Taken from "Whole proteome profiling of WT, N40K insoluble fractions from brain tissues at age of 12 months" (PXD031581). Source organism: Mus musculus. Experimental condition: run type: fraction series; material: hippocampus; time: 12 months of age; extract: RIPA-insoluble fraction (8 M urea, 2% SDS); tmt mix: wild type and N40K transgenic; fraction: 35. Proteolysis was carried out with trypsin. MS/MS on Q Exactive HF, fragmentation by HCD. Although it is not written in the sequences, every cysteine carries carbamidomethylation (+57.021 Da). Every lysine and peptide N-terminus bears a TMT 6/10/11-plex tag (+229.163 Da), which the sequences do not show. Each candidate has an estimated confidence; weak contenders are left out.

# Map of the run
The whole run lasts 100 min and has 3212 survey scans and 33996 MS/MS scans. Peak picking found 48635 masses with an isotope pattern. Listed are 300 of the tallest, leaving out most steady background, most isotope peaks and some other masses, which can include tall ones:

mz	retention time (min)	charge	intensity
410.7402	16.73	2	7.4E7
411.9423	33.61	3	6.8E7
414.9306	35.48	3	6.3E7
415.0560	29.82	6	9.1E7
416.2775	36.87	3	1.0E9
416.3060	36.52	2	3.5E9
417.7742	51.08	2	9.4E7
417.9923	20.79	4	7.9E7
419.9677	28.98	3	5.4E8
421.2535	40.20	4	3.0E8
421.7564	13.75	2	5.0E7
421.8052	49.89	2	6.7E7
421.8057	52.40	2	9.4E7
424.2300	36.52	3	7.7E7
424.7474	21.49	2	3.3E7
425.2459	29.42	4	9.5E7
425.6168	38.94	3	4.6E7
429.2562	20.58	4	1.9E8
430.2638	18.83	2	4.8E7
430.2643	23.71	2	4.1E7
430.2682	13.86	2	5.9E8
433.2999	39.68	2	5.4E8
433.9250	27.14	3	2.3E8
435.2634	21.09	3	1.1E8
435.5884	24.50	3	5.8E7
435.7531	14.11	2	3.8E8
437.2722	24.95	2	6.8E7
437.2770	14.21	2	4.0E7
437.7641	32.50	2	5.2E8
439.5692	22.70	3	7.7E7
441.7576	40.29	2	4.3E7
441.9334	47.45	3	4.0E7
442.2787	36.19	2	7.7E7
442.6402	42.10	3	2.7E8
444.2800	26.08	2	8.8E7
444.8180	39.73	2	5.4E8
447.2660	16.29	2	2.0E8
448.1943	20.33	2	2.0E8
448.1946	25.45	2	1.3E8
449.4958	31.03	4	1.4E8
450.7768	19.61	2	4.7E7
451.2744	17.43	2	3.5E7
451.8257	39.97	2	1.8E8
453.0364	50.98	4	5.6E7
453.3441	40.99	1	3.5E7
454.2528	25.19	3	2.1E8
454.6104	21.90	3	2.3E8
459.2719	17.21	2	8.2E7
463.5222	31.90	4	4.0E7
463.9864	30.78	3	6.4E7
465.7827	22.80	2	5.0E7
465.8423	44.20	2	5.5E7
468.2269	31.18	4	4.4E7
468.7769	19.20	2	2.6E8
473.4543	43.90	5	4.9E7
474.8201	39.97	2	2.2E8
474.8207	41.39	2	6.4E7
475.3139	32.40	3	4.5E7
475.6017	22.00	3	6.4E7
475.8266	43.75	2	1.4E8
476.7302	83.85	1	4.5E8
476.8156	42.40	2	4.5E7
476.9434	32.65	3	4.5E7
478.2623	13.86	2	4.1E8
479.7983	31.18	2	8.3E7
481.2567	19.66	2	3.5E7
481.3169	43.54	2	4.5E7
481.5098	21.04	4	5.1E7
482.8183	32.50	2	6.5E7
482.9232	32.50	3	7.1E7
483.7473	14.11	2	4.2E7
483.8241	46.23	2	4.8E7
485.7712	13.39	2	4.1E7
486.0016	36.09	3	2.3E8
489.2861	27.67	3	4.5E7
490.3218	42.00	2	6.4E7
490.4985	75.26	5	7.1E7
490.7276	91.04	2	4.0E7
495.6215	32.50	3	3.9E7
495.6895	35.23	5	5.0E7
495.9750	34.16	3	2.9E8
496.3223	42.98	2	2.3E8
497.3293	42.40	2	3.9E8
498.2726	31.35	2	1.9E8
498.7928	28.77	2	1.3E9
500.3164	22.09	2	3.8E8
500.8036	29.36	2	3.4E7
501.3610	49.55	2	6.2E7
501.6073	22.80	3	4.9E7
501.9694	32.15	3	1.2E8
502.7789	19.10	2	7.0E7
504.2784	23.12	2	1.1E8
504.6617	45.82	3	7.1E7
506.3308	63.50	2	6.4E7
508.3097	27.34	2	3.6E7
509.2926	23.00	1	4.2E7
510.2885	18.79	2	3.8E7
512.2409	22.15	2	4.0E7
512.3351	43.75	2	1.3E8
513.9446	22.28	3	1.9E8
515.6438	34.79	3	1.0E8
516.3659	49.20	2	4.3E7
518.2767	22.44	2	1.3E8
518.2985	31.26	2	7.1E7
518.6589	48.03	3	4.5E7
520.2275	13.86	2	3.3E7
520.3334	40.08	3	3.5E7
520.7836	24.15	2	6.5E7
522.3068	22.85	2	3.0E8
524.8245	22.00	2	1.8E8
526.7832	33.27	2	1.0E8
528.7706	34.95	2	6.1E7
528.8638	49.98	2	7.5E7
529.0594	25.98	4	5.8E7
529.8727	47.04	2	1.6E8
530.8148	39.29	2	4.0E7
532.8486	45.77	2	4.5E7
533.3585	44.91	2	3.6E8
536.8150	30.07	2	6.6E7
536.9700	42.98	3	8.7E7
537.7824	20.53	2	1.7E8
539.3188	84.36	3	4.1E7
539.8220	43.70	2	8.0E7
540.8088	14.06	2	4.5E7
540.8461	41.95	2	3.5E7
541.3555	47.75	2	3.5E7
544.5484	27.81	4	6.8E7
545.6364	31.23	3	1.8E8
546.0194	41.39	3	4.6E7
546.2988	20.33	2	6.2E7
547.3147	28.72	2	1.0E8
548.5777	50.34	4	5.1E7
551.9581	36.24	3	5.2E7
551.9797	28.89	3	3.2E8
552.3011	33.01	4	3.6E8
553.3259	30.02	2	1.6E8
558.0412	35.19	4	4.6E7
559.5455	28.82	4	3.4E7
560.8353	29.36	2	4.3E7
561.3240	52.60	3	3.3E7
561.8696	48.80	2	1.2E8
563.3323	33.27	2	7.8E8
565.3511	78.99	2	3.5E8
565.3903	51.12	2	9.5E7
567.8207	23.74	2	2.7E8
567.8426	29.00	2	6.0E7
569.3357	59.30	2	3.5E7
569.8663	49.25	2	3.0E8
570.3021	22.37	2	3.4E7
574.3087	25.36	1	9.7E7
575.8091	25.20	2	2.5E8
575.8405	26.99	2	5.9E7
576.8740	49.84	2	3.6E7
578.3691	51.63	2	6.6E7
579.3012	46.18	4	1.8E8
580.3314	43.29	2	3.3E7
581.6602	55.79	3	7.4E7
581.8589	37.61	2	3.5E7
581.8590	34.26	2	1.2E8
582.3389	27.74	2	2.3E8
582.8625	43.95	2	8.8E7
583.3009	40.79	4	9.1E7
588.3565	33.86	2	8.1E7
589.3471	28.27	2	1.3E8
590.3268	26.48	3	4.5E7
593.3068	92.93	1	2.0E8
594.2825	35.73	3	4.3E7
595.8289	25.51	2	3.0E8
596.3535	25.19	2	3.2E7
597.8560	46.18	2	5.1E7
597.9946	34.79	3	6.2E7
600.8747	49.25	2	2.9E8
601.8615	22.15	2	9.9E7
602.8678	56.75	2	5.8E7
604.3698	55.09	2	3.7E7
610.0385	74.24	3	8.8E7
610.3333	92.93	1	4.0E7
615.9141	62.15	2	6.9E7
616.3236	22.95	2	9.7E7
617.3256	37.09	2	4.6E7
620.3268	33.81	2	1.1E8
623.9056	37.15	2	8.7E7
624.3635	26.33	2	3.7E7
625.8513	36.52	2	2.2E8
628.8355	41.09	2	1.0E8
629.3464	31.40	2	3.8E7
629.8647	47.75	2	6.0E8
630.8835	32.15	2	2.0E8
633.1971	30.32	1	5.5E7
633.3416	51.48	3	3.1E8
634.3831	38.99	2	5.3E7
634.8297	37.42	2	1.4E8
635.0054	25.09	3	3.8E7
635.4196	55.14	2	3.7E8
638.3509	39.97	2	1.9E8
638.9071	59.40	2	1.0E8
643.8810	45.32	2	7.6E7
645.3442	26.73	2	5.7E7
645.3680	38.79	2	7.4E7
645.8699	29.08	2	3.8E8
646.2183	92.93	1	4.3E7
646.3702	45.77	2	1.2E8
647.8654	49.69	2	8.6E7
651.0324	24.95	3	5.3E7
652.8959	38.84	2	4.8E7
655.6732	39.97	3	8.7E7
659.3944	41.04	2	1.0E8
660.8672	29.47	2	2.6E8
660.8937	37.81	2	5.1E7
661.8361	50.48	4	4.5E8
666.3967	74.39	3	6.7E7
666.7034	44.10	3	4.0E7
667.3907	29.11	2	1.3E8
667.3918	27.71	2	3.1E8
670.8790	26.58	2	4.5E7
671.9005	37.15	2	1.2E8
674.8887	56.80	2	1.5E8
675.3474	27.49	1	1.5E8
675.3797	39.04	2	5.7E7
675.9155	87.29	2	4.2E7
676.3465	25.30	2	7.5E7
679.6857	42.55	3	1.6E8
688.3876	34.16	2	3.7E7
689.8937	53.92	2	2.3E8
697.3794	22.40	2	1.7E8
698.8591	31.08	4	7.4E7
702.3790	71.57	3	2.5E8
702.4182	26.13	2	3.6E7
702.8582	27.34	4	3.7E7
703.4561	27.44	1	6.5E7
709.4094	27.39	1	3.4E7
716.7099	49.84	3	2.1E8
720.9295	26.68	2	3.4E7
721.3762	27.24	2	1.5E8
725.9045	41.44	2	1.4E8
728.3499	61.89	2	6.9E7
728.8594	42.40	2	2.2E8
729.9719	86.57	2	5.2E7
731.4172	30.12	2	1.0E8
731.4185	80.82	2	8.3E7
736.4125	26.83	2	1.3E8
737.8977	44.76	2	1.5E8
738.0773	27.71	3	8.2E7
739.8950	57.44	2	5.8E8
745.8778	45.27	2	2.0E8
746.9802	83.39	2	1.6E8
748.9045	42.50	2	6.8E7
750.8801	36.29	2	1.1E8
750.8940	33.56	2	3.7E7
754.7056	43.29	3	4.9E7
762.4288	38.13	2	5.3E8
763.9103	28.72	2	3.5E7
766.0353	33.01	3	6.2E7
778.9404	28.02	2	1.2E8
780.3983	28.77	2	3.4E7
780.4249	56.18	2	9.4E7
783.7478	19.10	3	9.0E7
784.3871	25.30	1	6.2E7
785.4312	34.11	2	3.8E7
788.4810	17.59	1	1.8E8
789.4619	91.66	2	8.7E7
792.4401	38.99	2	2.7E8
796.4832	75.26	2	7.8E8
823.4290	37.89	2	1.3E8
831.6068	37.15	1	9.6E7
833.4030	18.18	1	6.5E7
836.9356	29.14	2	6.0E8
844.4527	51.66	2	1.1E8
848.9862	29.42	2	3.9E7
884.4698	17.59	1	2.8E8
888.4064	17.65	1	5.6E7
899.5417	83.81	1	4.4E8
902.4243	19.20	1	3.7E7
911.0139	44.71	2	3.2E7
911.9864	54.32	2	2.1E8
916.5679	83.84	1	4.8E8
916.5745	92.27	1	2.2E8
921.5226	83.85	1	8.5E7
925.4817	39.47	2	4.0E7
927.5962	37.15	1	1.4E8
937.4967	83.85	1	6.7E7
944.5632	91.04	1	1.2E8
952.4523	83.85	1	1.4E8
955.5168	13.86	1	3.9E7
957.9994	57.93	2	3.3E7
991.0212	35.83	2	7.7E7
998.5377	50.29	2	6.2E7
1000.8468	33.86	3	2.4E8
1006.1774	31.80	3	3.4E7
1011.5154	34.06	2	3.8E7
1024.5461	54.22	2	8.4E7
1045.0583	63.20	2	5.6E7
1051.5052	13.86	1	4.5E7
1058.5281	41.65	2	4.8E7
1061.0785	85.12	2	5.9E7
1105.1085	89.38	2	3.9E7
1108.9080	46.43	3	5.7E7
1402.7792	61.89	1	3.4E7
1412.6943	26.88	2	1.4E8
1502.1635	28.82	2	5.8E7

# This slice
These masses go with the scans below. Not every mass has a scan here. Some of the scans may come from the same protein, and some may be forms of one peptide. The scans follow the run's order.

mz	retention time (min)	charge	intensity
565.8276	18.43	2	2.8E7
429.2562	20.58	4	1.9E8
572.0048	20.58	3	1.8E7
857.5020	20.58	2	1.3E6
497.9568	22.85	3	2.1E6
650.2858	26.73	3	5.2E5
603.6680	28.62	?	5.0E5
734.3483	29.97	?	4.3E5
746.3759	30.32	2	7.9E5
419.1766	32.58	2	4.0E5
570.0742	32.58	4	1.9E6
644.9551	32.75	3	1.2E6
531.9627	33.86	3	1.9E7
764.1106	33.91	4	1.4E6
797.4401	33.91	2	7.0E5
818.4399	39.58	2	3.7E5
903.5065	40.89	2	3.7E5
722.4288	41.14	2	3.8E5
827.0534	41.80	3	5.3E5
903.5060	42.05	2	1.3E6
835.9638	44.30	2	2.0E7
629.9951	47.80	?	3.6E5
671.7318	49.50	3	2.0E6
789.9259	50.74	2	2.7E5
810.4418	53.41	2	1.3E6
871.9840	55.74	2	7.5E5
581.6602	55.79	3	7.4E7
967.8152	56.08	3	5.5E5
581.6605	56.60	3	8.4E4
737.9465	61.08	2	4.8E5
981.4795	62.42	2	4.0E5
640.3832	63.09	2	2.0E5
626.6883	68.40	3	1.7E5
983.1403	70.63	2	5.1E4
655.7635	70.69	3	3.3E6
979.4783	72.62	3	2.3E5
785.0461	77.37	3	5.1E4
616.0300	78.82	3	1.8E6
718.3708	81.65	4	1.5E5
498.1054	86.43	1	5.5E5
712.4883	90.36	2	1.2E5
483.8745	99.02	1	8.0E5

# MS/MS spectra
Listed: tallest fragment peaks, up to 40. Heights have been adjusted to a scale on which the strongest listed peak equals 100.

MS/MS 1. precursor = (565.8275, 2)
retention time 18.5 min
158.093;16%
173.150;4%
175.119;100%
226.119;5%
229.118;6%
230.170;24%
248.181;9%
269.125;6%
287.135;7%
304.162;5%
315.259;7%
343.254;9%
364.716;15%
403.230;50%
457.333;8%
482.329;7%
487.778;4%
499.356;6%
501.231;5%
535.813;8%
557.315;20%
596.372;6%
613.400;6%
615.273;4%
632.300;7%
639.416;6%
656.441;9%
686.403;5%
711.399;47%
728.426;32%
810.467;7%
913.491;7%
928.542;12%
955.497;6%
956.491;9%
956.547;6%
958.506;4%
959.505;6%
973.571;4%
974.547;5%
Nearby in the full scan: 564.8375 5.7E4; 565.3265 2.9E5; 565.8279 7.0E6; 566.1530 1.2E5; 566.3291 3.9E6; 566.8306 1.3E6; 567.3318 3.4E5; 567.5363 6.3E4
Best candidate: LRNDVER - firm
Interpreted peaks: 175.119 (y1); 403.230 (y3); 711.399 (b4-NH3); 728.426 (b4); 230.170 (tag ion); 557.315 (precursor-NH3 2+); 158.093 (y1-NH3); 364.716 (b4 2+); 343.254 (b1); 632.300 (y5); 810.467 (b5-NH3); 482.329 (b2-NH3); 287.135 (y2-NH3); 315.259 (a1); 229.118 (VE internal); 596.372 (b3-NH3); 499.356 (b2); 613.400 (b3); 304.162 (y2); 501.231 (y4-NH3); 615.273 (y5-NH3)

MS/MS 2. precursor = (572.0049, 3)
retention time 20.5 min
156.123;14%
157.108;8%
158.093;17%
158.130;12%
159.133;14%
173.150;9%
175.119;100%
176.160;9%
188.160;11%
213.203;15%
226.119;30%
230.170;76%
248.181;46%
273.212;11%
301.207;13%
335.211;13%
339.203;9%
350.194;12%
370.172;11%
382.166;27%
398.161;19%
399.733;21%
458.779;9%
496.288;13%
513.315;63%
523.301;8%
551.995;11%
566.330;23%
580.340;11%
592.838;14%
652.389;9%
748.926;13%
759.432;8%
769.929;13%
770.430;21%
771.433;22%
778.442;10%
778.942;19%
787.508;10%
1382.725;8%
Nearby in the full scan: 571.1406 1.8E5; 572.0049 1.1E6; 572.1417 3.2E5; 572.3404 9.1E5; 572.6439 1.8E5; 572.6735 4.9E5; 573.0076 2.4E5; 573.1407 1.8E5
Best candidate: AKEEERPQIR - firm
Interpreted peaks: 175.119 (y1); 230.170 (tag ion); 513.315 (y4); 226.119 (PQ internal); 566.330 (precursor-NH3 3+); 399.733 (y6 2+); 158.093 (y1-NH3); 592.838 (b6-NH3 2+); 301.207 (b1); 335.211 (y5 2+); 496.288 (y4-NH3); 273.212 (a1); 787.508 (b3); 652.389 (y5-NH3); 339.203 (PQI internal); 458.779 (b4 2+); 523.301 (b5 2+); 157.108 (y1-H2O)

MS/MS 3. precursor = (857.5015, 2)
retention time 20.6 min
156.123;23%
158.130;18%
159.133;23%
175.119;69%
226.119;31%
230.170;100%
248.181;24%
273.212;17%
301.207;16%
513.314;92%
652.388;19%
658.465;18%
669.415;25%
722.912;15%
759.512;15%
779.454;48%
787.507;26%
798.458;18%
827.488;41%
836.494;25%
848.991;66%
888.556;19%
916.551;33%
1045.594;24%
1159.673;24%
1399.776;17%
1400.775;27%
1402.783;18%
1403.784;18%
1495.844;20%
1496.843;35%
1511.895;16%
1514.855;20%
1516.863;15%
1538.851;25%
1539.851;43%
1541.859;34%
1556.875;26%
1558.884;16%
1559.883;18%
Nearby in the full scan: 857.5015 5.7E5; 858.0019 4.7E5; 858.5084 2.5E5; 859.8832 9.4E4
Same neutral mass as scan 2, in a different charge state and at about the same time. Recurring here: that scan's b1, b3, y1 and y4.
Best candidate: AKEEERPQIR - good
Interpreted peaks: 230.170 (tag ion); 513.314 (y4); 175.119 (y1); 848.991 (precursor-NH3 2+); 916.551 (b4); 787.507 (b3); 669.415 (y5); 1045.594 (b5); 652.388 (y5-NH3); 888.556 (a4); 798.458 (y6); 658.465 (b2); 273.212 (a1); 301.207 (b1); 759.512 (a3)

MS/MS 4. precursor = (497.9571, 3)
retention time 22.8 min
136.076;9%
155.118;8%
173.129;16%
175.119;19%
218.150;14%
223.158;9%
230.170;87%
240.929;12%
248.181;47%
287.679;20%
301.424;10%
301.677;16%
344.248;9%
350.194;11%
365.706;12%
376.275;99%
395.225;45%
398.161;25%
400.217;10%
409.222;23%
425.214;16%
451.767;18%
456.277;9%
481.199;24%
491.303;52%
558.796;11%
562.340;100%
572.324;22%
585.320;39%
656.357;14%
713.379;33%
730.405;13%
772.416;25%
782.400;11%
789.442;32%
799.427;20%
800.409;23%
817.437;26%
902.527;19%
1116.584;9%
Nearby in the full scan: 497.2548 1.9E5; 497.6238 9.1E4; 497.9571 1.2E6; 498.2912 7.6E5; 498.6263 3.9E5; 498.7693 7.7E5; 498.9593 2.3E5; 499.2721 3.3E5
Best candidate: RSEAGSIADK - firm
Interpreted peaks: 562.340 (y3); 376.275 (y1); 230.170 (tag ion); 491.303 (y2); 585.320 (b3-NH3); 713.379 (b5-NH3); 789.442 (a6); 817.437 (b6); 800.409 (b6-NH3); 409.222 (b6 2+); 799.427 (b6-H2O); 301.677 (b3 2+); 656.357 (b4-NH3); 730.405 (b5); 365.706 (b5 2+); 558.796 (b9 2+); 400.217 (b6-H2O 2+); 1116.584 (b9); 456.277 (b2-NH3)

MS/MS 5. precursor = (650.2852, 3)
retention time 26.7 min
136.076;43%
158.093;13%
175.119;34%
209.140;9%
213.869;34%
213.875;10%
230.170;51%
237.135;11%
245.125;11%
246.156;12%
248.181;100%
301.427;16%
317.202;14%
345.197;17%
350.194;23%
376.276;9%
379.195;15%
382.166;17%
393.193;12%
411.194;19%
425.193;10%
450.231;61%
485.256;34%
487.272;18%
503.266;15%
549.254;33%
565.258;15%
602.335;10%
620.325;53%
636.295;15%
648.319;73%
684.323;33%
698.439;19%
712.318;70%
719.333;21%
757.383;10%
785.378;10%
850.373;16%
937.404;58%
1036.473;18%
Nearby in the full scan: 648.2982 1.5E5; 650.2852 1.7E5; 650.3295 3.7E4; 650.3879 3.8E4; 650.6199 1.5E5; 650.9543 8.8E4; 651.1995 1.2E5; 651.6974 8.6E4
Best candidate: DM[Oxidation]GYHVSM[Oxidation]MADSTSR - fair / DM[Oxidation]GYHVSMM[Oxidation]ADSTSR - speculative
The fragments leave the site open.
Interpreted peaks (best match): 648.319 (b4-CH4SO); 712.318 (b4); 450.231 (y4); 937.404 (y9-CH4SO); 230.170 (tag ion); 136.076 (Y immonium); 175.119 (y1); 485.256 (b3-CH4SO); 684.323 (a4); 549.254 (b3); 1036.473 (y10-CH4SO); 345.197 (b1); 850.373 (y8-CH4SO); 636.295 (y6); 565.258 (y5); 317.202 (a1); 158.093 (y1-NH3); 245.125 (y2-NH3); 785.378 (b5-CH4SO); 425.193 (b5 2+)

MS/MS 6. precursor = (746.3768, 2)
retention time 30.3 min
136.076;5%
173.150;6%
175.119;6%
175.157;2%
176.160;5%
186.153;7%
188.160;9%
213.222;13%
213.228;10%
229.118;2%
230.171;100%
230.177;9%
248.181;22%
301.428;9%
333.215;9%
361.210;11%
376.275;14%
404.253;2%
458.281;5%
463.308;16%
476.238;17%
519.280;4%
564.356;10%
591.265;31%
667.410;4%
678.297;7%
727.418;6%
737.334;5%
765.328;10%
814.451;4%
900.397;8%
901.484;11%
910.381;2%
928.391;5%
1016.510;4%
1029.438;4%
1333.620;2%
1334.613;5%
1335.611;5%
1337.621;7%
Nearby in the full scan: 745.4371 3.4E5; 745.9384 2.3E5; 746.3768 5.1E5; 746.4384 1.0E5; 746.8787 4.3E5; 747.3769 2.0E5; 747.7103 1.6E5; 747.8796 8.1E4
Best candidate: MDDSSYTSK - firm
Interpreted peaks: 230.171 (tag ion); 591.265 (b3); 476.238 (b2); 463.308 (y2); 376.275 (y1); 361.210 (b1); 901.484 (y6); 765.328 (b5); 564.356 (y3); 333.215 (a1); 900.397 (a6); 678.297 (b4); 727.418 (y4); 928.391 (b6); 737.334 (a5); 136.076 (Y immonium); 1016.510 (y7); 814.451 (y5); 1029.438 (b7); 910.381 (b6-H2O)

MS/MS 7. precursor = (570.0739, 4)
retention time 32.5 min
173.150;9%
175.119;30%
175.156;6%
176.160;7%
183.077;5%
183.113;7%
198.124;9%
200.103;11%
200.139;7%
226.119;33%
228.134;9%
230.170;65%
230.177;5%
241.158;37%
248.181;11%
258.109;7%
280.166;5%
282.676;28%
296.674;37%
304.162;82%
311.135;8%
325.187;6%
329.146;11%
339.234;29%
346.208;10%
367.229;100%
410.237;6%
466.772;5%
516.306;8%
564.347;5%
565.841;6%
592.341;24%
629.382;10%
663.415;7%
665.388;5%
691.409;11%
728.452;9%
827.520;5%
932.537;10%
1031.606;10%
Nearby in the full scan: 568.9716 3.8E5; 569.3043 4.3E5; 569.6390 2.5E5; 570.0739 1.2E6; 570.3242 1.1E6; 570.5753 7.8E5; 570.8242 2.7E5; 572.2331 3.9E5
Best candidate: HPQVQEAQVVGVKDER - firm
Interpreted peaks: 367.229 (b1); 304.162 (y2); 230.170 (tag ion); 296.674 (b3 2+); 226.119 (PQ internal); 175.119 (y1); 339.234 (a1); 592.341 (b3); 200.103 (AQ internal); 691.409 (b4); 329.146 (QEA internal); 629.382 (GVKD internal); 932.537 (y6); 346.208 (b4 2+); 1031.606 (y7); 228.134 (QV internal); 198.124 (PQ-CO internal); 516.306 (y7 2+); 311.135 (QEA-H2O internal); 258.109 (QE internal); 200.139 (QV-CO internal); 663.415 (a4); 565.841 (y8 2+); 410.237 (b5 2+); 325.187 (PQV internal); 564.347 (a3); 466.772 (y6 2+); 665.388 (y10 2+)

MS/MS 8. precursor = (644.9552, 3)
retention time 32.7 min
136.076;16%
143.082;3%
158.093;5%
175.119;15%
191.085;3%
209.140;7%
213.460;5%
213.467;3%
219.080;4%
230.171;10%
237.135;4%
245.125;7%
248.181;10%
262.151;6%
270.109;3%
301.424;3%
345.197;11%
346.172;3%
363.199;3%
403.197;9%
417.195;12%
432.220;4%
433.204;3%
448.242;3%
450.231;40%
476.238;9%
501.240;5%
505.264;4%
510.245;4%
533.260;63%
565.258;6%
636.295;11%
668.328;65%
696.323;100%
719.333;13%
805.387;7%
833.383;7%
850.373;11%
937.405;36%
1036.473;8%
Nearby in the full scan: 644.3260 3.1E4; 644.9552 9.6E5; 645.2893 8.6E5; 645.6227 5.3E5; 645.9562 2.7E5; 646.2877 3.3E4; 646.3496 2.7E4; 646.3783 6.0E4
Best candidate: DMGYHVSM[Oxidation]MADSTSR - fair / DMGYHVSMM[Oxidation]ADSTSR - speculative
The fragments leave the site open.
Interpreted peaks (best match): 696.323 (b4); 668.328 (a4); 533.260 (b3); 450.231 (y4); 937.405 (y9-CH4SO); 136.076 (Y immonium); 175.119 (y1); 417.195 (b5 2+); 636.295 (y6); 345.197 (b1); 850.373 (y8-CH4SO); 230.171 (tag ion); 476.238 (b2); 1036.473 (y10-CH4SO); 833.383 (b5); 245.125 (y2-NH3); 805.387 (a5); 209.140 (HV-CO internal); 565.258 (y5); 262.151 (y2); 158.093 (y1-NH3); 501.240 (b7-H2O 2+); 505.264 (a3); 432.220 (y4-H2O); 237.135 (HV internal); 510.245 (b7 2+); 433.204 (y4-NH3); 346.172 (y3-NH3); 448.242 (a2); 363.199 (y3)

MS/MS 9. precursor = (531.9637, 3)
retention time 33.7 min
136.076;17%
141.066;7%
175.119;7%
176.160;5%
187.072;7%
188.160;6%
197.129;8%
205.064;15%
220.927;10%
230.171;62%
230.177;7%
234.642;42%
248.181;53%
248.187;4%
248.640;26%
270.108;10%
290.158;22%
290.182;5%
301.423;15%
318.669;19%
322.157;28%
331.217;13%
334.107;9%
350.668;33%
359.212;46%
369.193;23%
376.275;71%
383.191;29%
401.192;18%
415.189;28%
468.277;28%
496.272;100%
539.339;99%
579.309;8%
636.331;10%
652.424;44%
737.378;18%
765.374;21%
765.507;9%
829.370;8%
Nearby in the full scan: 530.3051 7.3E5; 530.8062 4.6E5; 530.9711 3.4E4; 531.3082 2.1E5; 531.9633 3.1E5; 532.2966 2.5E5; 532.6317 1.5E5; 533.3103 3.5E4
Best candidate: EHM[Oxidation]GEILYK - firm
Interpreted peaks: 496.272 (b2); 539.339 (y2); 376.275 (y1); 230.171 (tag ion); 359.212 (b1); 652.424 (y3); 350.668 (b4 2+); 468.277 (a2); 415.189 (b5 2+); 322.157 (b3 2+); 248.640 (b2 2+); 765.374 (b5-CH4SO); 136.076 (Y immonium); 205.064 (M[Oxidation]G internal); 331.217 (a1); 636.331 (b4-CH4SO); 765.507 (y4); 334.107 (M[Oxidation]GE internal); 829.370 (b5); 579.309 (b3-CH4SO); 187.072 (GE internal)

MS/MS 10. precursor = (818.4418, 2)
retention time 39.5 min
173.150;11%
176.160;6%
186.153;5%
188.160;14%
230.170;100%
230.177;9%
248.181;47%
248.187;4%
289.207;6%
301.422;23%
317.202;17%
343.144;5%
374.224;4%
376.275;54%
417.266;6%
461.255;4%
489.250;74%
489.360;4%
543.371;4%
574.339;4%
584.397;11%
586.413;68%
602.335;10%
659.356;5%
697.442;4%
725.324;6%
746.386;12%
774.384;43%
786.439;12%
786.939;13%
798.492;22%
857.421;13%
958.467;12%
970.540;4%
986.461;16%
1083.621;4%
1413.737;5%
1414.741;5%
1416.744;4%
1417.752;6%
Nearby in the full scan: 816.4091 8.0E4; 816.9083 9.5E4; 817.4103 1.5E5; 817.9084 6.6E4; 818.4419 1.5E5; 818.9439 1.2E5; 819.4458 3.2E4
Best candidate: SGDLGDM[Oxidation]EPLK - firm
Interpreted peaks: 230.170 (tag ion); 489.250 (b3); 586.413 (y3); 376.275 (y1); 774.384 (b6); 798.492 (y5-CH4SO); 317.202 (b1); 986.461 (b8-CH4SO); 857.421 (b7-CH4SO); 786.939 (precursor-CH4SO 2+ isotope); 746.386 (a6); 786.439 (precursor-CH4SO 2+); 602.335 (b4); 289.207 (a1); 659.356 (b5); 970.540 (y7-CH4SO); 461.255 (a3); 374.224 (b2); 697.442 (y4-H2O); 489.360 (y2); 574.339 (a4); 1083.621 (y8-CH4SO)

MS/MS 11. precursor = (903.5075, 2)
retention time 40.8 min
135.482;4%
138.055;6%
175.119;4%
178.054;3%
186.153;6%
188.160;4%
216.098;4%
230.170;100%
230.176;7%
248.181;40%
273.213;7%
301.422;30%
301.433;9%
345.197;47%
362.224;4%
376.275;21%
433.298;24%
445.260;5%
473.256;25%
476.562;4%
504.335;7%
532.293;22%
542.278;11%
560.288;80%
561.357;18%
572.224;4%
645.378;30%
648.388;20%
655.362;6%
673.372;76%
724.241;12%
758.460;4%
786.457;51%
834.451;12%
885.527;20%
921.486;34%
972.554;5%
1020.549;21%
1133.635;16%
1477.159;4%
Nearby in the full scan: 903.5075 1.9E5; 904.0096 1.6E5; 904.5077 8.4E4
Best candidate: N[Deamidated]QSIIVSGESGAGK - firm
Interpreted peaks: 230.170 (tag ion); 560.288 (b3); 673.372 (b4); 786.457 (b5); 345.197 (b1); 921.486 (y8); 645.378 (a4); 473.256 (b2); 433.298 (y2); 532.293 (a3); 376.275 (y1); 1020.549 (y9); 885.527 (b6); 648.388 (y5); 561.357 (y4); 1133.635 (y10); 834.451 (y7); 542.278 (b3-H2O); 504.335 (y3); 655.362 (b4-H2O); 445.260 (a2); 972.554 (b7); 758.460 (a5); 216.098 (QS internal)

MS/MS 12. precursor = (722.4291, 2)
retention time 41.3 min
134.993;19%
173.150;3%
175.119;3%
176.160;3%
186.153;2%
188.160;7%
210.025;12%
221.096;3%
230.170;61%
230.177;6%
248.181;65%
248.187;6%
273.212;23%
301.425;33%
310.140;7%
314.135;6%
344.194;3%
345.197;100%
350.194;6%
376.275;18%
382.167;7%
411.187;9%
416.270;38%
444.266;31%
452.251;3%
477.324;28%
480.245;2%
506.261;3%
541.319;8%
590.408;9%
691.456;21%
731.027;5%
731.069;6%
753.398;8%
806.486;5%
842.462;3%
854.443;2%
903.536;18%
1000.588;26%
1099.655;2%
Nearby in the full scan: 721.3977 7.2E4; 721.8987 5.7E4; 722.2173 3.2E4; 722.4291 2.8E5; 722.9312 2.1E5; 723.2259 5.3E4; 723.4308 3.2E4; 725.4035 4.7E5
Best candidate: DVPPDTITK - firm
Interpreted peaks: 345.197 (b1); 230.170 (tag ion); 416.270 (a2); 444.266 (b2); 477.324 (y2); 1000.588 (y7); 691.456 (y4); 903.536 (y6); 376.275 (y1); 411.187 (PPDT internal); 590.408 (y3); 753.398 (b5); 541.319 (b3); 310.140 (PPD internal); 314.135 (PDT internal); 806.486 (y5); 1099.655 (y8); 854.443 (b6)

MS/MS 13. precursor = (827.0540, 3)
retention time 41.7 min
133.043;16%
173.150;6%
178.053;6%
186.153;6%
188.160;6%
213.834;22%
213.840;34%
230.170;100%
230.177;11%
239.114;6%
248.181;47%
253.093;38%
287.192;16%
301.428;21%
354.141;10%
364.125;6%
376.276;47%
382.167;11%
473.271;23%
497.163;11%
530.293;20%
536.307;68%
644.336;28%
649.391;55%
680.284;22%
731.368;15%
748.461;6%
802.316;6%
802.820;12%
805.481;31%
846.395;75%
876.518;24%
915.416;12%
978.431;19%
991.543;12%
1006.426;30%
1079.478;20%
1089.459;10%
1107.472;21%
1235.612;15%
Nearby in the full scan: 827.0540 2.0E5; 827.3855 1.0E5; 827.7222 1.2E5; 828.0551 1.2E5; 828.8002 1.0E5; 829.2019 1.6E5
Best candidate: GWGNSDCTHDEDAGVICK - firm
Interpreted peaks: 230.170 (tag ion); 846.395 (b6); 536.307 (y2); 649.391 (y3); 376.276 (y1); 253.093 (HD internal); 805.481 (y5); 1006.426 (b7); 644.336 (b4); 876.518 (y6); 473.271 (b2); 680.284 (b10 2+); 1107.472 (b8); 530.293 (b3); 1079.478 (a8); 978.431 (a7); 133.043 (C(cam) immonium); 287.192 (b1); 731.368 (b5); 1235.612 (y9); 991.543 (y7); 497.163 (HDED internal); 354.141 (THD internal); 1089.459 (b8-H2O); 748.461 (y4); 239.114 (TH internal); 802.316 (b12 2+)

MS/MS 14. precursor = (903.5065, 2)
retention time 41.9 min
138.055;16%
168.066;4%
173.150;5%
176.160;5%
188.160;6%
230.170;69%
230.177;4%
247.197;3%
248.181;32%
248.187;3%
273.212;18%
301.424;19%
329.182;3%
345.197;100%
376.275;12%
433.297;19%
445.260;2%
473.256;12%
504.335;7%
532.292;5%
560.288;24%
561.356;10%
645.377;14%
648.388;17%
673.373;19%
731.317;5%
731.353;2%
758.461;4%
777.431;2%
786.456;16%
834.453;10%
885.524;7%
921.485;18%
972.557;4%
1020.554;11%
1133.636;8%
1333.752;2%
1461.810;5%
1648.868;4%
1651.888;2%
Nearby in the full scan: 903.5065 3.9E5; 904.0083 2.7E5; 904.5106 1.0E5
The same precursor as scan 11. Recurring here: that scan's y2, y3, y4, y5, y7, y8, y9 and y10.
Best candidate: N[Deamidated]QSIIVSGESGAGK - firm
Interpreted peaks: 345.197 (b1); 230.170 (tag ion); 560.288 (b3); 673.373 (b4); 433.297 (y2); 921.485 (y8); 648.388 (y5); 786.456 (b5); 645.377 (a4); 473.256 (b2); 376.275 (y1); 1020.554 (y9); 834.453 (y7); 561.356 (y4); 1133.636 (y10); 885.524 (b6); 504.335 (y3); 532.292 (a3); 1461.810 (y13); 758.461 (a5); 972.557 (b7); 329.182 (QSI internal); 777.431 (y6); 445.260 (a2); 1333.752 (y12)

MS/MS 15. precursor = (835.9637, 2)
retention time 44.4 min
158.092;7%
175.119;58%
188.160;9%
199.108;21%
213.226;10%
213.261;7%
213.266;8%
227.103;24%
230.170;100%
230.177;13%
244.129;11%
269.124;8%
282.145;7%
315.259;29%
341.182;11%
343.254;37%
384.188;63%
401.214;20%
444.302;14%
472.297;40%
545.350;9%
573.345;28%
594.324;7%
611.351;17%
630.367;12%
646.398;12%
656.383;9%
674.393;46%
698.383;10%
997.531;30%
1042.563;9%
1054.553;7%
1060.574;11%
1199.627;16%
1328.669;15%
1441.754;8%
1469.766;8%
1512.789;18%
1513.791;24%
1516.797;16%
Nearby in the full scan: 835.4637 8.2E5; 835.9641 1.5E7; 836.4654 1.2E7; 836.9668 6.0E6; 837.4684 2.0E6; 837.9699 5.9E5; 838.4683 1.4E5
Best candidate: LETTPTTSPLPER - firm
Interpreted peaks: 230.170 (tag ion); 384.188 (y3-NH3); 175.119 (y1); 674.393 (b4); 472.297 (b2); 343.254 (b1); 997.531 (y9); 315.259 (a1); 573.345 (b3); 227.103 (PE internal); 199.108 (TP internal); 401.214 (y3); 611.351 (y5); 1199.627 (y11); 1328.669 (y12); 444.302 (a2); 646.398 (a4); 341.182 (y6-NH3 2+); 1060.574 (b8); 698.383 (y6); 656.383 (b4-H2O); 1042.563 (b8-H2O); 545.350 (a3); 594.324 (y5-NH3); 158.092 (y1-NH3)

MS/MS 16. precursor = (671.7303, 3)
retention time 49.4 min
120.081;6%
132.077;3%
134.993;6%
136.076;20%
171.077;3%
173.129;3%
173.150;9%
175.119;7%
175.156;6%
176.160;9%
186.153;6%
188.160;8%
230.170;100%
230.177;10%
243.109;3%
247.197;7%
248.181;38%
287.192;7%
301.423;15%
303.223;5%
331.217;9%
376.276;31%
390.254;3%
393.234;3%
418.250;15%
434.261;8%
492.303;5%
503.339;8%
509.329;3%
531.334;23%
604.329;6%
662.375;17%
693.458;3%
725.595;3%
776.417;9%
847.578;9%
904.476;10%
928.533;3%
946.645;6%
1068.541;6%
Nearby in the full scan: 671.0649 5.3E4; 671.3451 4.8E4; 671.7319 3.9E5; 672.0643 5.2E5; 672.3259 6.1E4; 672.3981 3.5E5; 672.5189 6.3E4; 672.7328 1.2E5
Best candidate: TSLMNQYVNKK - firm
Interpreted peaks: 230.170 (tag ion); 376.276 (y1); 531.334 (b3); 136.076 (Y immonium); 662.375 (b4); 418.250 (b2); 904.476 (b6); 847.578 (y3); 331.217 (b1); 776.417 (b5); 503.339 (a3); 946.645 (y4); 303.223 (a1); 390.254 (a2)

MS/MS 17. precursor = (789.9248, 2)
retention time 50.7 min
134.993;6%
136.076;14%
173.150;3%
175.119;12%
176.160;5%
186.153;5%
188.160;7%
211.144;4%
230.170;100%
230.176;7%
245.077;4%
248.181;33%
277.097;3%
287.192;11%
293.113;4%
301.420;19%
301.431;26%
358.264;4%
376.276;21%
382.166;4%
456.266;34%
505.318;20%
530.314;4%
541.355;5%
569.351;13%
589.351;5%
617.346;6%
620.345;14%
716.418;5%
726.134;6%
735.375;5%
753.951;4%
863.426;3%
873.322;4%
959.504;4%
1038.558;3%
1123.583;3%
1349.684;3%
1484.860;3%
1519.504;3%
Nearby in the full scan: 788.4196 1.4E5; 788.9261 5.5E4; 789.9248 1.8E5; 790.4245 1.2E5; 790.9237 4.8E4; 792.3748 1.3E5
Best candidate: PELFQDDEK - firm
Interpreted peaks: 230.170 (tag ion); 456.266 (b2); 376.276 (y1); 505.318 (y2); 620.345 (y3); 569.351 (b3); 716.418 (b4); 541.355 (a3); 735.375 (y4); 959.504 (b6); 358.264 (y1-H2O); 1123.583 (y7); 863.426 (y5)

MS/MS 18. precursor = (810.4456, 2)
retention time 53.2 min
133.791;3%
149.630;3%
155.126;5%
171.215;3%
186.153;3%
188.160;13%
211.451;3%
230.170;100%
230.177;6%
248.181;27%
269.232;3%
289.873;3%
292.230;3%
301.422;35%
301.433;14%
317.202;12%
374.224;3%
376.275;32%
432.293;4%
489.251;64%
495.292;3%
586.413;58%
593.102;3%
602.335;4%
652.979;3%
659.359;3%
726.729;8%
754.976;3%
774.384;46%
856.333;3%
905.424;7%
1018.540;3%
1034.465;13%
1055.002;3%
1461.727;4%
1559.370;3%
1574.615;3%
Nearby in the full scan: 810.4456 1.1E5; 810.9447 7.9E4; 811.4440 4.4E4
Compared with scan 10, this peptide measures about 15.99 Da lighter. The peaks in common include that scan's b1, b2, b3, b4, b5, b6, y1 and y3.
Best candidate: SGDLGDMEPLK - good
Interpreted peaks: 230.170 (tag ion); 489.251 (b3); 586.413 (y3); 774.384 (b6); 376.275 (y1); 1034.465 (b8); 317.202 (b1); 905.424 (b7); 602.335 (b4); 659.359 (b5); 374.224 (b2); 1018.540 (y7)

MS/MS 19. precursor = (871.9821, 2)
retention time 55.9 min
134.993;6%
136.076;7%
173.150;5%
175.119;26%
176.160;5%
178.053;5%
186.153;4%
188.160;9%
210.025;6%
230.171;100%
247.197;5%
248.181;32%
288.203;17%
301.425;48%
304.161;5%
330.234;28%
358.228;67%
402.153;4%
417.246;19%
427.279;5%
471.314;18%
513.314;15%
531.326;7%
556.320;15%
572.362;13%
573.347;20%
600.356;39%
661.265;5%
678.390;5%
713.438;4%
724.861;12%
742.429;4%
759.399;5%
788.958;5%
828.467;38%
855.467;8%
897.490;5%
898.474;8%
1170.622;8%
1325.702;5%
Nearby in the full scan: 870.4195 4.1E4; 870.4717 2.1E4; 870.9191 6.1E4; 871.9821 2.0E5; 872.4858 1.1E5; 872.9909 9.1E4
Best candidate: QLELDLNDERLR - firm
Interpreted peaks: 230.171 (tag ion); 358.228 (b1); 600.356 (b3); 828.467 (b5); 330.234 (a1); 175.119 (y1); 573.347 (y4); 471.314 (b2); 288.203 (y2); 556.320 (y4-NH3); 572.362 (a3); 1170.622 (b8); 898.474 (y7-NH3); 897.490 (y7-H2O); 427.279 (y3-NH3); 713.438 (b4)

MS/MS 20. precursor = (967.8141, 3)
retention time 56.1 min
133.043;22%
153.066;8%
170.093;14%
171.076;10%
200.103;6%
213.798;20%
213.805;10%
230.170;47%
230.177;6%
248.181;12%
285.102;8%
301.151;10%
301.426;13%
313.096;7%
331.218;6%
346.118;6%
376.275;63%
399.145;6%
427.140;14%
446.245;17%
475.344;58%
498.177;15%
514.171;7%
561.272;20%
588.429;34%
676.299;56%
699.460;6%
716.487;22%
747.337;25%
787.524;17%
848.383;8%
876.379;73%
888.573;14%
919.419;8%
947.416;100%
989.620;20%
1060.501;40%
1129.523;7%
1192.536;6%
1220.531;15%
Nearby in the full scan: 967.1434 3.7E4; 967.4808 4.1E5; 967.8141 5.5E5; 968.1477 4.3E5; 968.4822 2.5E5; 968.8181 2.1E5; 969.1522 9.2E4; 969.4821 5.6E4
Best candidate: TDDDAEAICSM[Oxidation]CNALTTAQIVK - good
Interpreted peaks: 947.416 (b7); 876.379 (b6); 376.275 (y1); 475.344 (y2); 676.299 (b4); 230.170 (tag ion); 1060.501 (b8); 588.429 (y3); 747.337 (b5); 716.487 (y4); 133.043 (C(cam) immonium); 561.272 (b3); 989.620 (y7); 446.245 (b2); 787.524 (y5); 1220.531 (b9); 888.573 (y6); 301.151 (TAQ internal); 919.419 (a7); 848.383 (a6); 200.103 (AQ internal); 346.118 (CNA internal); 699.460 (y4-NH3); 1192.536 (a9); 331.218 (b1)

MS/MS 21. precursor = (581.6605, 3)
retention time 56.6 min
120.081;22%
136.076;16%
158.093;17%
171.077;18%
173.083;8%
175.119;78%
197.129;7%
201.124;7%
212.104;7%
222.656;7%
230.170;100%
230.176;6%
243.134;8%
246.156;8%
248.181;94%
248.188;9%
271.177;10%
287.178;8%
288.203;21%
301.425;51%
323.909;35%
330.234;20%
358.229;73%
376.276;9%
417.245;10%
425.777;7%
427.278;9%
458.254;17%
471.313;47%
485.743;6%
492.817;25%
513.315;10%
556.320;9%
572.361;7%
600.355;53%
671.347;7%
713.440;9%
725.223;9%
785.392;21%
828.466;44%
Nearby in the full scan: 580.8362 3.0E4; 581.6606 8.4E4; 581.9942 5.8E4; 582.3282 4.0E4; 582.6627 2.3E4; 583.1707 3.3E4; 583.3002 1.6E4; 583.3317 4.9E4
The same neutral mass as scan 19, in a different charge state. Shared peaks include scan 19's b1, b2, b3, b4, b5, y1 and y2.
Best candidate: QLELDLNDERLR - firm
Interpreted peaks: 230.170 (tag ion); 175.119 (y1); 358.229 (b1); 600.355 (b3); 471.313 (b2); 828.466 (b5); 288.203 (y2); 785.392 (y6-NH3); 330.234 (a1); 158.093 (y1-NH3); 458.254 (y7 2+); 271.177 (y2-NH3); 427.278 (y3-NH3); 556.320 (y4-NH3); 713.440 (b4); 287.178 (y4 2+); 243.134 (LE internal); 572.361 (a3); 671.347 (y5-NH3); 222.656 (y3 2+)

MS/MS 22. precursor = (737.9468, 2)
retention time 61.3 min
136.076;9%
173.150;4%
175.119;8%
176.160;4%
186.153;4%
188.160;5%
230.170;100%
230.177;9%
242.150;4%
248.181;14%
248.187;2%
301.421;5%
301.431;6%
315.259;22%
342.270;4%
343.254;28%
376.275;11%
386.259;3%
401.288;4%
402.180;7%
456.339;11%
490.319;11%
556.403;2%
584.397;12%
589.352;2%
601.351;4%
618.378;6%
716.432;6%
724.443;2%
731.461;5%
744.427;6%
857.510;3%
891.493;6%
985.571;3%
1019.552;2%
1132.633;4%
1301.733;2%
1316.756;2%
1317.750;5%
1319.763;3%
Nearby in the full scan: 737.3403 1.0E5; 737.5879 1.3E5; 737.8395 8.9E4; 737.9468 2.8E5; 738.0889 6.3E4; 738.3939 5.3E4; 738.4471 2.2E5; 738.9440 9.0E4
Best candidate: ILQCLQNK - firm
Interpreted peaks: 230.170 (tag ion); 343.254 (b1); 315.259 (a1); 584.397 (b3); 456.339 (b2); 376.275 (y1); 490.319 (y2); 402.180 (LQC internal); 744.427 (b4); 891.493 (y5); 716.432 (a4); 618.378 (y3); 731.461 (y4); 601.351 (y3-NH3); 1132.633 (y7); 985.571 (b6); 857.510 (b5); 1019.552 (y6); 556.403 (a3)

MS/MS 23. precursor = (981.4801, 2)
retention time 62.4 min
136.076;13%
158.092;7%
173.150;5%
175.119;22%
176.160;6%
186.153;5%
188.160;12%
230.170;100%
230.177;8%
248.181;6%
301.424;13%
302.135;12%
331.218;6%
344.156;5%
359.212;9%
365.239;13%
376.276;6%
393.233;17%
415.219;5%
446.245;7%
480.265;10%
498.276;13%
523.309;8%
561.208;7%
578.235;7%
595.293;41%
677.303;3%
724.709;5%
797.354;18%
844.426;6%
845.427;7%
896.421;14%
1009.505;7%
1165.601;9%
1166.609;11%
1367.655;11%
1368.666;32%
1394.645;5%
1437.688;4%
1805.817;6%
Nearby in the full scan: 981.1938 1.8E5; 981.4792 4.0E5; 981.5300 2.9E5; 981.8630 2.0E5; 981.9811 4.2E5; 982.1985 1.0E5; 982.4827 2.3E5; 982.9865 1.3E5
Best candidate: YSN[Deamidated]SDVIIYVGCGER - firm
Interpreted peaks: 230.170 (tag ion); 595.293 (b3); 175.119 (y1); 797.354 (b5); 393.233 (b1); 896.421 (b6); 136.076 (Y immonium); 365.239 (a1); 302.135 (SDV internal); 1166.609 (y10 isotope); 1367.655 (y12); 480.265 (b2); 1165.601 (y10); 1009.505 (b7); 561.208 (y5-NH3); 578.235 (y5); 158.092 (y1-NH3); 415.219 (SDVI internal); 344.156 (y3-NH3); 677.303 (y6)

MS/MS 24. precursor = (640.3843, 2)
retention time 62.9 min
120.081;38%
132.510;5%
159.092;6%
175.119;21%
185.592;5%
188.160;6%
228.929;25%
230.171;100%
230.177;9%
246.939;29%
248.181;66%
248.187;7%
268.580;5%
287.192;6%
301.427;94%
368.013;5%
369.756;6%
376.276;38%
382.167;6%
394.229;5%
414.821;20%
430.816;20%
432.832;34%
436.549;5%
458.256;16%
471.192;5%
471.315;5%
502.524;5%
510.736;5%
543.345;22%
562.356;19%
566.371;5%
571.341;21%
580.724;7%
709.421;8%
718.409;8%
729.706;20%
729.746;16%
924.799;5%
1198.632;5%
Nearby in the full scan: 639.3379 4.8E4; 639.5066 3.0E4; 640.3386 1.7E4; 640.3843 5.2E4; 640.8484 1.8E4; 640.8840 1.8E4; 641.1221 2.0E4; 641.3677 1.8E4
Best candidate: unidentified

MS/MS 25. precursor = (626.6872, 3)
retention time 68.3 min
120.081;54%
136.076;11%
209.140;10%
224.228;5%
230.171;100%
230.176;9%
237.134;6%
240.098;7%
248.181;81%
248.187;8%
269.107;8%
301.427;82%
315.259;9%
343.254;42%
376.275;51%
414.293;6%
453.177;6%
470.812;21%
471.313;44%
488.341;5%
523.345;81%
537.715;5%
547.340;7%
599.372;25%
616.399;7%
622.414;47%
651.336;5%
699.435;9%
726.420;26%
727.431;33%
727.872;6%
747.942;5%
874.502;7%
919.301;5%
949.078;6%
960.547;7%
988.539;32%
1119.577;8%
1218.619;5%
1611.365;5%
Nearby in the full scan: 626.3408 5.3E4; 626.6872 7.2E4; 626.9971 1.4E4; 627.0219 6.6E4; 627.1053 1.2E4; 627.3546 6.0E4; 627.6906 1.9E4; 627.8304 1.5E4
Best candidate: LQQQFNMHVFK - firm
Interpreted peaks: 230.171 (tag ion); 523.345 (y2); 120.081 (F immonium); 376.275 (y1); 622.414 (y3); 471.313 (b2); 343.254 (b1); 727.431 (b4); 988.539 (b6); 599.372 (b3); 209.140 (HV-CO internal); 699.435 (a4); 315.259 (a1); 1119.577 (b7); 269.107 (MH internal); 960.547 (a6); 874.502 (b5); 237.134 (HV internal)

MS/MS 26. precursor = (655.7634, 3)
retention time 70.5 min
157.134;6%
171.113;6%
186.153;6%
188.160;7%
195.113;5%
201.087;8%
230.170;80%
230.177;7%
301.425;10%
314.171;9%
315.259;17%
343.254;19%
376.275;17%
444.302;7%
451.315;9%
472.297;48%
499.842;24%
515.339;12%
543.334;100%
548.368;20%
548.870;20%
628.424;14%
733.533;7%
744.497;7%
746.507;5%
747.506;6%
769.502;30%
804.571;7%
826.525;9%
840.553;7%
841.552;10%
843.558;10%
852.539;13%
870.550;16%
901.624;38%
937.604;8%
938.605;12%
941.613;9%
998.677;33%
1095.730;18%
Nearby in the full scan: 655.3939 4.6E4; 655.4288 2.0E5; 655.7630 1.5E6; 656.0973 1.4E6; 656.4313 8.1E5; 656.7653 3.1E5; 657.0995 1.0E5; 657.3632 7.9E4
Best candidate: LEAIITPPPAKK - firm
Interpreted peaks: 543.334 (b3); 230.170 (tag ion); 472.297 (b2); 901.624 (y4); 998.677 (y5); 769.502 (b5); 499.842 (y5 2+); 548.870 (y6 2+ isotope); 548.368 (y6 2+); 343.254 (b1); 1095.730 (y6); 315.259 (a1); 376.275 (y1); 870.550 (b6); 852.539 (b6-H2O); 515.339 (a3); 314.171 (EAI internal); 451.315 (y4 2+); 201.087 (EA internal); 733.533 (y2); 804.571 (y3); 444.302 (a2); 195.113 (PP internal)

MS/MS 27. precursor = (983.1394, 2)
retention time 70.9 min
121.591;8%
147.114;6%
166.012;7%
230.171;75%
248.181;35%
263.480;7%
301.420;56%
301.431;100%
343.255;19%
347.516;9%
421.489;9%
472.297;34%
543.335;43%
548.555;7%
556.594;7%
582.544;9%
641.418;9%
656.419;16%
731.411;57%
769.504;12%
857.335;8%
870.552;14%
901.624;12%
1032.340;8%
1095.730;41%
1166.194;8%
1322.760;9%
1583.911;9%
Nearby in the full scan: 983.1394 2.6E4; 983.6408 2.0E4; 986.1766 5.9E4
The same neutral mass as scan 26, in a different charge state and at about the same time. Shared peaks include that scan's b1, b2, b3, b5, b6, y4 and y6.
Best candidate: LEAIITPPPAKK - firm
Interpreted peaks: 230.171 (tag ion); 543.335 (b3); 1095.730 (y6); 472.297 (b2); 343.255 (b1); 656.419 (b4); 870.552 (b6); 901.624 (y4); 769.504 (b5)

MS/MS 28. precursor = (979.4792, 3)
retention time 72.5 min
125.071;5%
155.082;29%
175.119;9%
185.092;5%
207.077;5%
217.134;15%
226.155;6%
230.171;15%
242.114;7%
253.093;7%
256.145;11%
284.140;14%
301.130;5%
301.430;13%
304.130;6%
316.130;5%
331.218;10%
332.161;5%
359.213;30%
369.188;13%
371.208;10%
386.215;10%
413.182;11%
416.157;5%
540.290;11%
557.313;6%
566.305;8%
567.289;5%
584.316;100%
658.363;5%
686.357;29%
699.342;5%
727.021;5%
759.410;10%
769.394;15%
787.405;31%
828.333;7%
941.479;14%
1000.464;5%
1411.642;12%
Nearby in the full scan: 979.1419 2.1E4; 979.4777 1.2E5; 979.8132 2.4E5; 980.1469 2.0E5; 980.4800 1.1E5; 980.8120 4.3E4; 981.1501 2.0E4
Best candidate: EPTETPGPFSPGVPWEYHDPTPNR - good
Interpreted peaks: 584.316 (y5); 787.405 (b5); 359.213 (b1); 686.357 (b4); 155.082 (PG internal); 769.394 (b5-H2O); 230.171 (tag ion); 941.479 (b7); 284.140 (PW internal); 369.188 (y3-NH3); 1411.642 (y11); 256.145 (PW-CO internal); 413.182 (PWE internal); 386.215 (y3); 331.218 (a1); 759.410 (a5); 175.119 (y1); 566.305 (y5-H2O); 828.333 (PWEYHD internal); 242.114 (SPG internal); 253.093 (HD internal); 557.313 (b3); 185.092 (SP internal); 567.289 (y5-NH3); 699.342 (y6); 658.363 (a4); 332.161 (PFS internal); 416.157 (YHD internal); 301.130 (YH internal); 316.130 (WE internal)

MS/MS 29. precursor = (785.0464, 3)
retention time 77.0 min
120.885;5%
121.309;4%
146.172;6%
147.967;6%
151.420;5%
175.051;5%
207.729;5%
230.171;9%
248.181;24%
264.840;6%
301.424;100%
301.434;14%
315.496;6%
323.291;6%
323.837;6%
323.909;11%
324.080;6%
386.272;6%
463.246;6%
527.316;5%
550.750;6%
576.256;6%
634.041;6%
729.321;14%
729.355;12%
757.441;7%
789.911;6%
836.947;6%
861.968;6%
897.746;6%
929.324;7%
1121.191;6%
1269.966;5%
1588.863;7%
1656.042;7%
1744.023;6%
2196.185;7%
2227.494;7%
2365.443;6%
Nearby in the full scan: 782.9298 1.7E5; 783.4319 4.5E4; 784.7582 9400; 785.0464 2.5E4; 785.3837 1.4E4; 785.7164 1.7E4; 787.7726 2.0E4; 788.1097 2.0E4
Best candidate: no confident match

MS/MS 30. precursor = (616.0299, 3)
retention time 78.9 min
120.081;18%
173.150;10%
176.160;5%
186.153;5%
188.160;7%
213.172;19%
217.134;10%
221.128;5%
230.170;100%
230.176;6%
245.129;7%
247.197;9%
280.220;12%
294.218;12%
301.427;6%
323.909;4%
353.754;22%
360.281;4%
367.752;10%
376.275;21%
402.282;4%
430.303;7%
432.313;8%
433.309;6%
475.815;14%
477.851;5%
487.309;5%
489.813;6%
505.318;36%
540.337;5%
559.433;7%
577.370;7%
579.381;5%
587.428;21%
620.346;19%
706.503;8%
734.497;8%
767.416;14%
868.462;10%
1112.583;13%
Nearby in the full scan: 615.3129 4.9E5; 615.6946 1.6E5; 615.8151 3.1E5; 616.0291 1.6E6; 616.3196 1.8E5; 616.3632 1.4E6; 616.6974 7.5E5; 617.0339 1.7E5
Best candidate: KFPFTFDEK - firm
Interpreted peaks: 230.170 (tag ion); 505.318 (y2); 587.428 (b1); 376.275 (y1); 620.346 (y3); 120.081 (F immonium); 767.416 (y4); 1112.583 (y7); 294.218 (b1 2+); 868.462 (y5); 367.752 (b2 2+); 217.134 (FP-CO internal); 706.503 (a2); 734.497 (b2); 559.433 (a1); 245.129 (FP internal); 489.813 (b4 2+); 487.309 (y2-H2O); 540.337 (b5 2+)

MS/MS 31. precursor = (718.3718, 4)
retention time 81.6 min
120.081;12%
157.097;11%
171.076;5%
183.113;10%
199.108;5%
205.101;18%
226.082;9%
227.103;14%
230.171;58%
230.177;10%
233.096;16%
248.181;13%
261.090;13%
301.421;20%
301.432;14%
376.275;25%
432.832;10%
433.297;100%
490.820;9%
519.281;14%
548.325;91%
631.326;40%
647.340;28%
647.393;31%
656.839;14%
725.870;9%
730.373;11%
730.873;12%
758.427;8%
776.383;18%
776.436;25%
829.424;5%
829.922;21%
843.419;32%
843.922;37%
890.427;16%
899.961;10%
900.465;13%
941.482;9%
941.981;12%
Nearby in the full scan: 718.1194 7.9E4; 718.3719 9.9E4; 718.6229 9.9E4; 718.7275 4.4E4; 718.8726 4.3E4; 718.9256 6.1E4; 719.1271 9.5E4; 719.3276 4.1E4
Best candidate: GNEM[Oxidation]SEVLRDFPELTMEVDGK - good
Interpreted peaks: 433.297 (y2); 548.325 (y3); 230.171 (tag ion); 631.326 (b9 2+); 647.393 (y4); 376.275 (y1); 776.436 (y5); 205.101 (TM-CO internal); 233.096 (TM internal); 227.103 (PE internal); 261.090 (ME internal); 120.081 (F immonium); 758.427 (y5-H2O); 199.108 (PE-CO internal)

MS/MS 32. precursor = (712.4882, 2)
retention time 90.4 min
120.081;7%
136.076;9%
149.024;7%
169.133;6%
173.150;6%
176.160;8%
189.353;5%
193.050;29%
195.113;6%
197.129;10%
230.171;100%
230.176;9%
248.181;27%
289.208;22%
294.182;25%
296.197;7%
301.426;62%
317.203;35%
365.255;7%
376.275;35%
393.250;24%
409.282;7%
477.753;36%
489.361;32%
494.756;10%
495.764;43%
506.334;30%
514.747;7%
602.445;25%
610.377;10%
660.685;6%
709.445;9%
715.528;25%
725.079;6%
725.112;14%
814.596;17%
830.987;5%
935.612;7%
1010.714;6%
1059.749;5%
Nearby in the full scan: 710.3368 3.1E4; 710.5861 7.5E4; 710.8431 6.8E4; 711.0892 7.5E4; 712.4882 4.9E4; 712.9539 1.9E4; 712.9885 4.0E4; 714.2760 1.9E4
Best candidate: SPPVVLILK - firm
Interpreted peaks: 230.171 (tag ion); 376.275 (y1); 317.203 (b1); 489.361 (y2); 506.334 (PPVVL internal); 715.528 (y4); 294.182 (PPV internal); 602.445 (y3); 393.250 (PPVV internal); 289.208 (a1); 814.596 (y5); 610.377 (b4); 709.445 (b5); 296.197 (PVV internal); 409.282 (PVVL internal); 935.612 (b7); 1010.714 (y7)

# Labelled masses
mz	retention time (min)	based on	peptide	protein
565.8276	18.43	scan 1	LRNDVER	Myo5a
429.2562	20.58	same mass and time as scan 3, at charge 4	AKEEERPQIR	Myo5a
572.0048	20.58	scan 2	AKEEERPQIR	Myo5a
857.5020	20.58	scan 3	AKEEERPQIR	Myo5a
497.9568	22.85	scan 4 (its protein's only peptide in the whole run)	RSEAGSIADK	Unc80 (rests on one peptide)
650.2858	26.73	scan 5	DM[Oxidation]GYHVSM[Oxidation]MADSTSR (site uncertain)	Atp6v1a
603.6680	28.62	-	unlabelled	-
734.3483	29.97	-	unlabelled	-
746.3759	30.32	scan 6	MDDSSYTSK	Pakap
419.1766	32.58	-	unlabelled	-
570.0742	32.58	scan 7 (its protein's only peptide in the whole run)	HPQVQEAQVVGVKDER	Acsf2 (rests on one peptide)
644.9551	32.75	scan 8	DMGYHVSM[Oxidation]MADSTSR (site uncertain)	Atp6v1a
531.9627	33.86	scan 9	EHM[Oxidation]GEILYK	Atp6v1a
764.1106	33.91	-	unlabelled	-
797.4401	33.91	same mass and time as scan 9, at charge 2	EHM[Oxidation]GEILYK	Atp6v1a
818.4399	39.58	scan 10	SGDLGDM[Oxidation]EPLK	Ctnnd1
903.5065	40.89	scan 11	N[Deamidated]QSIIVSGESGAGK	Myo5a (or a close relative)
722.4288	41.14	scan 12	DVPPDTITK	Lrrc7
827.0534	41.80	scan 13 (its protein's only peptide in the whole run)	GWGNSDCTHDEDAGVICK	Loxl3 (rests on one peptide)
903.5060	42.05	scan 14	N[Deamidated]QSIIVSGESGAGK	Myo5a (or a close relative)
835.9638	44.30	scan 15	LETTPTTSPLPER	Lrrc7
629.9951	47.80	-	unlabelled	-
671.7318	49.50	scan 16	TSLMNQYVNKK	Rab7a
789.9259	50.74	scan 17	PELFQDDEK	Myo5a
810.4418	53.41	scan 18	SGDLGDMEPLK	Ctnnd1
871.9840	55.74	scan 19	QLELDLNDERLR	Myo5a
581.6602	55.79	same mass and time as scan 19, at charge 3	QLELDLNDERLR	Myo5a
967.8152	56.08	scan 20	TDDDAEAICSM[Oxidation]CNALTTAQIVK	Myo5a
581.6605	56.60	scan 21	QLELDLNDERLR	Myo5a
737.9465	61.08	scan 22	ILQCLQNK	Abhd4
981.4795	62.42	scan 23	YSN[Deamidated]SDVIIYVGCGER	Atp6v1a
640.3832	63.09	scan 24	unlabelled	-
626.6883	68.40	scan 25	LQQQFNMHVFK	Myo5a
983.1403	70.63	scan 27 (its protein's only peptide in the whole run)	LEAIITPPPAKK	Macroh2a1 (rests on one peptide)
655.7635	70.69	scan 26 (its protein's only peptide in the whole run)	LEAIITPPPAKK	Macroh2a1 (rests on one peptide)
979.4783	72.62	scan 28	EPTETPGPFSPGVPWEYHDPTPNR	Lrrc7
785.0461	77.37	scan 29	unlabelled	-
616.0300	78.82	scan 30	KFPFTFDEK	Myo5a
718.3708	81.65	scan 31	GNEM[Oxidation]SEVLRDFPELTMEVDGK	Atp6v1a
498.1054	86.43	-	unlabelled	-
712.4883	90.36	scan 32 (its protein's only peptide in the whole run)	SPPVVLILK	Orc3 (rests on one peptide)
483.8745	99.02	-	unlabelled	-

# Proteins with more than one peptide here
- Scans 1, 2, 3, 11, 14, 17, 19, 20, 21, 25 and 30: 8 peptides of Unconventional myosin-Va (Myo5a, Q99104). These scans cover residues 156-169, 461-471, 589-597, 667-675, 964-970, 1066-1077, 1188-1197 and 1758-1779 of its 1853 residues. 1 of the peptides could also come from a close relative.
- Scans 5, 8, 9, 23 and 31: 4 peptides of V-type proton ATPase catalytic subunit A (Atp6v1a, P50516). These scans cover residues 266-301, 339-353 and 572-580 of its 617 residues.
- Scans 12, 15 and 28: 3 peptides of Leucine-rich repeat-containing protein 7 (Lrrc7, Q80TE7). These scans cover residues 862-874, 880-903 and 1316-1324 of its 1490 residues.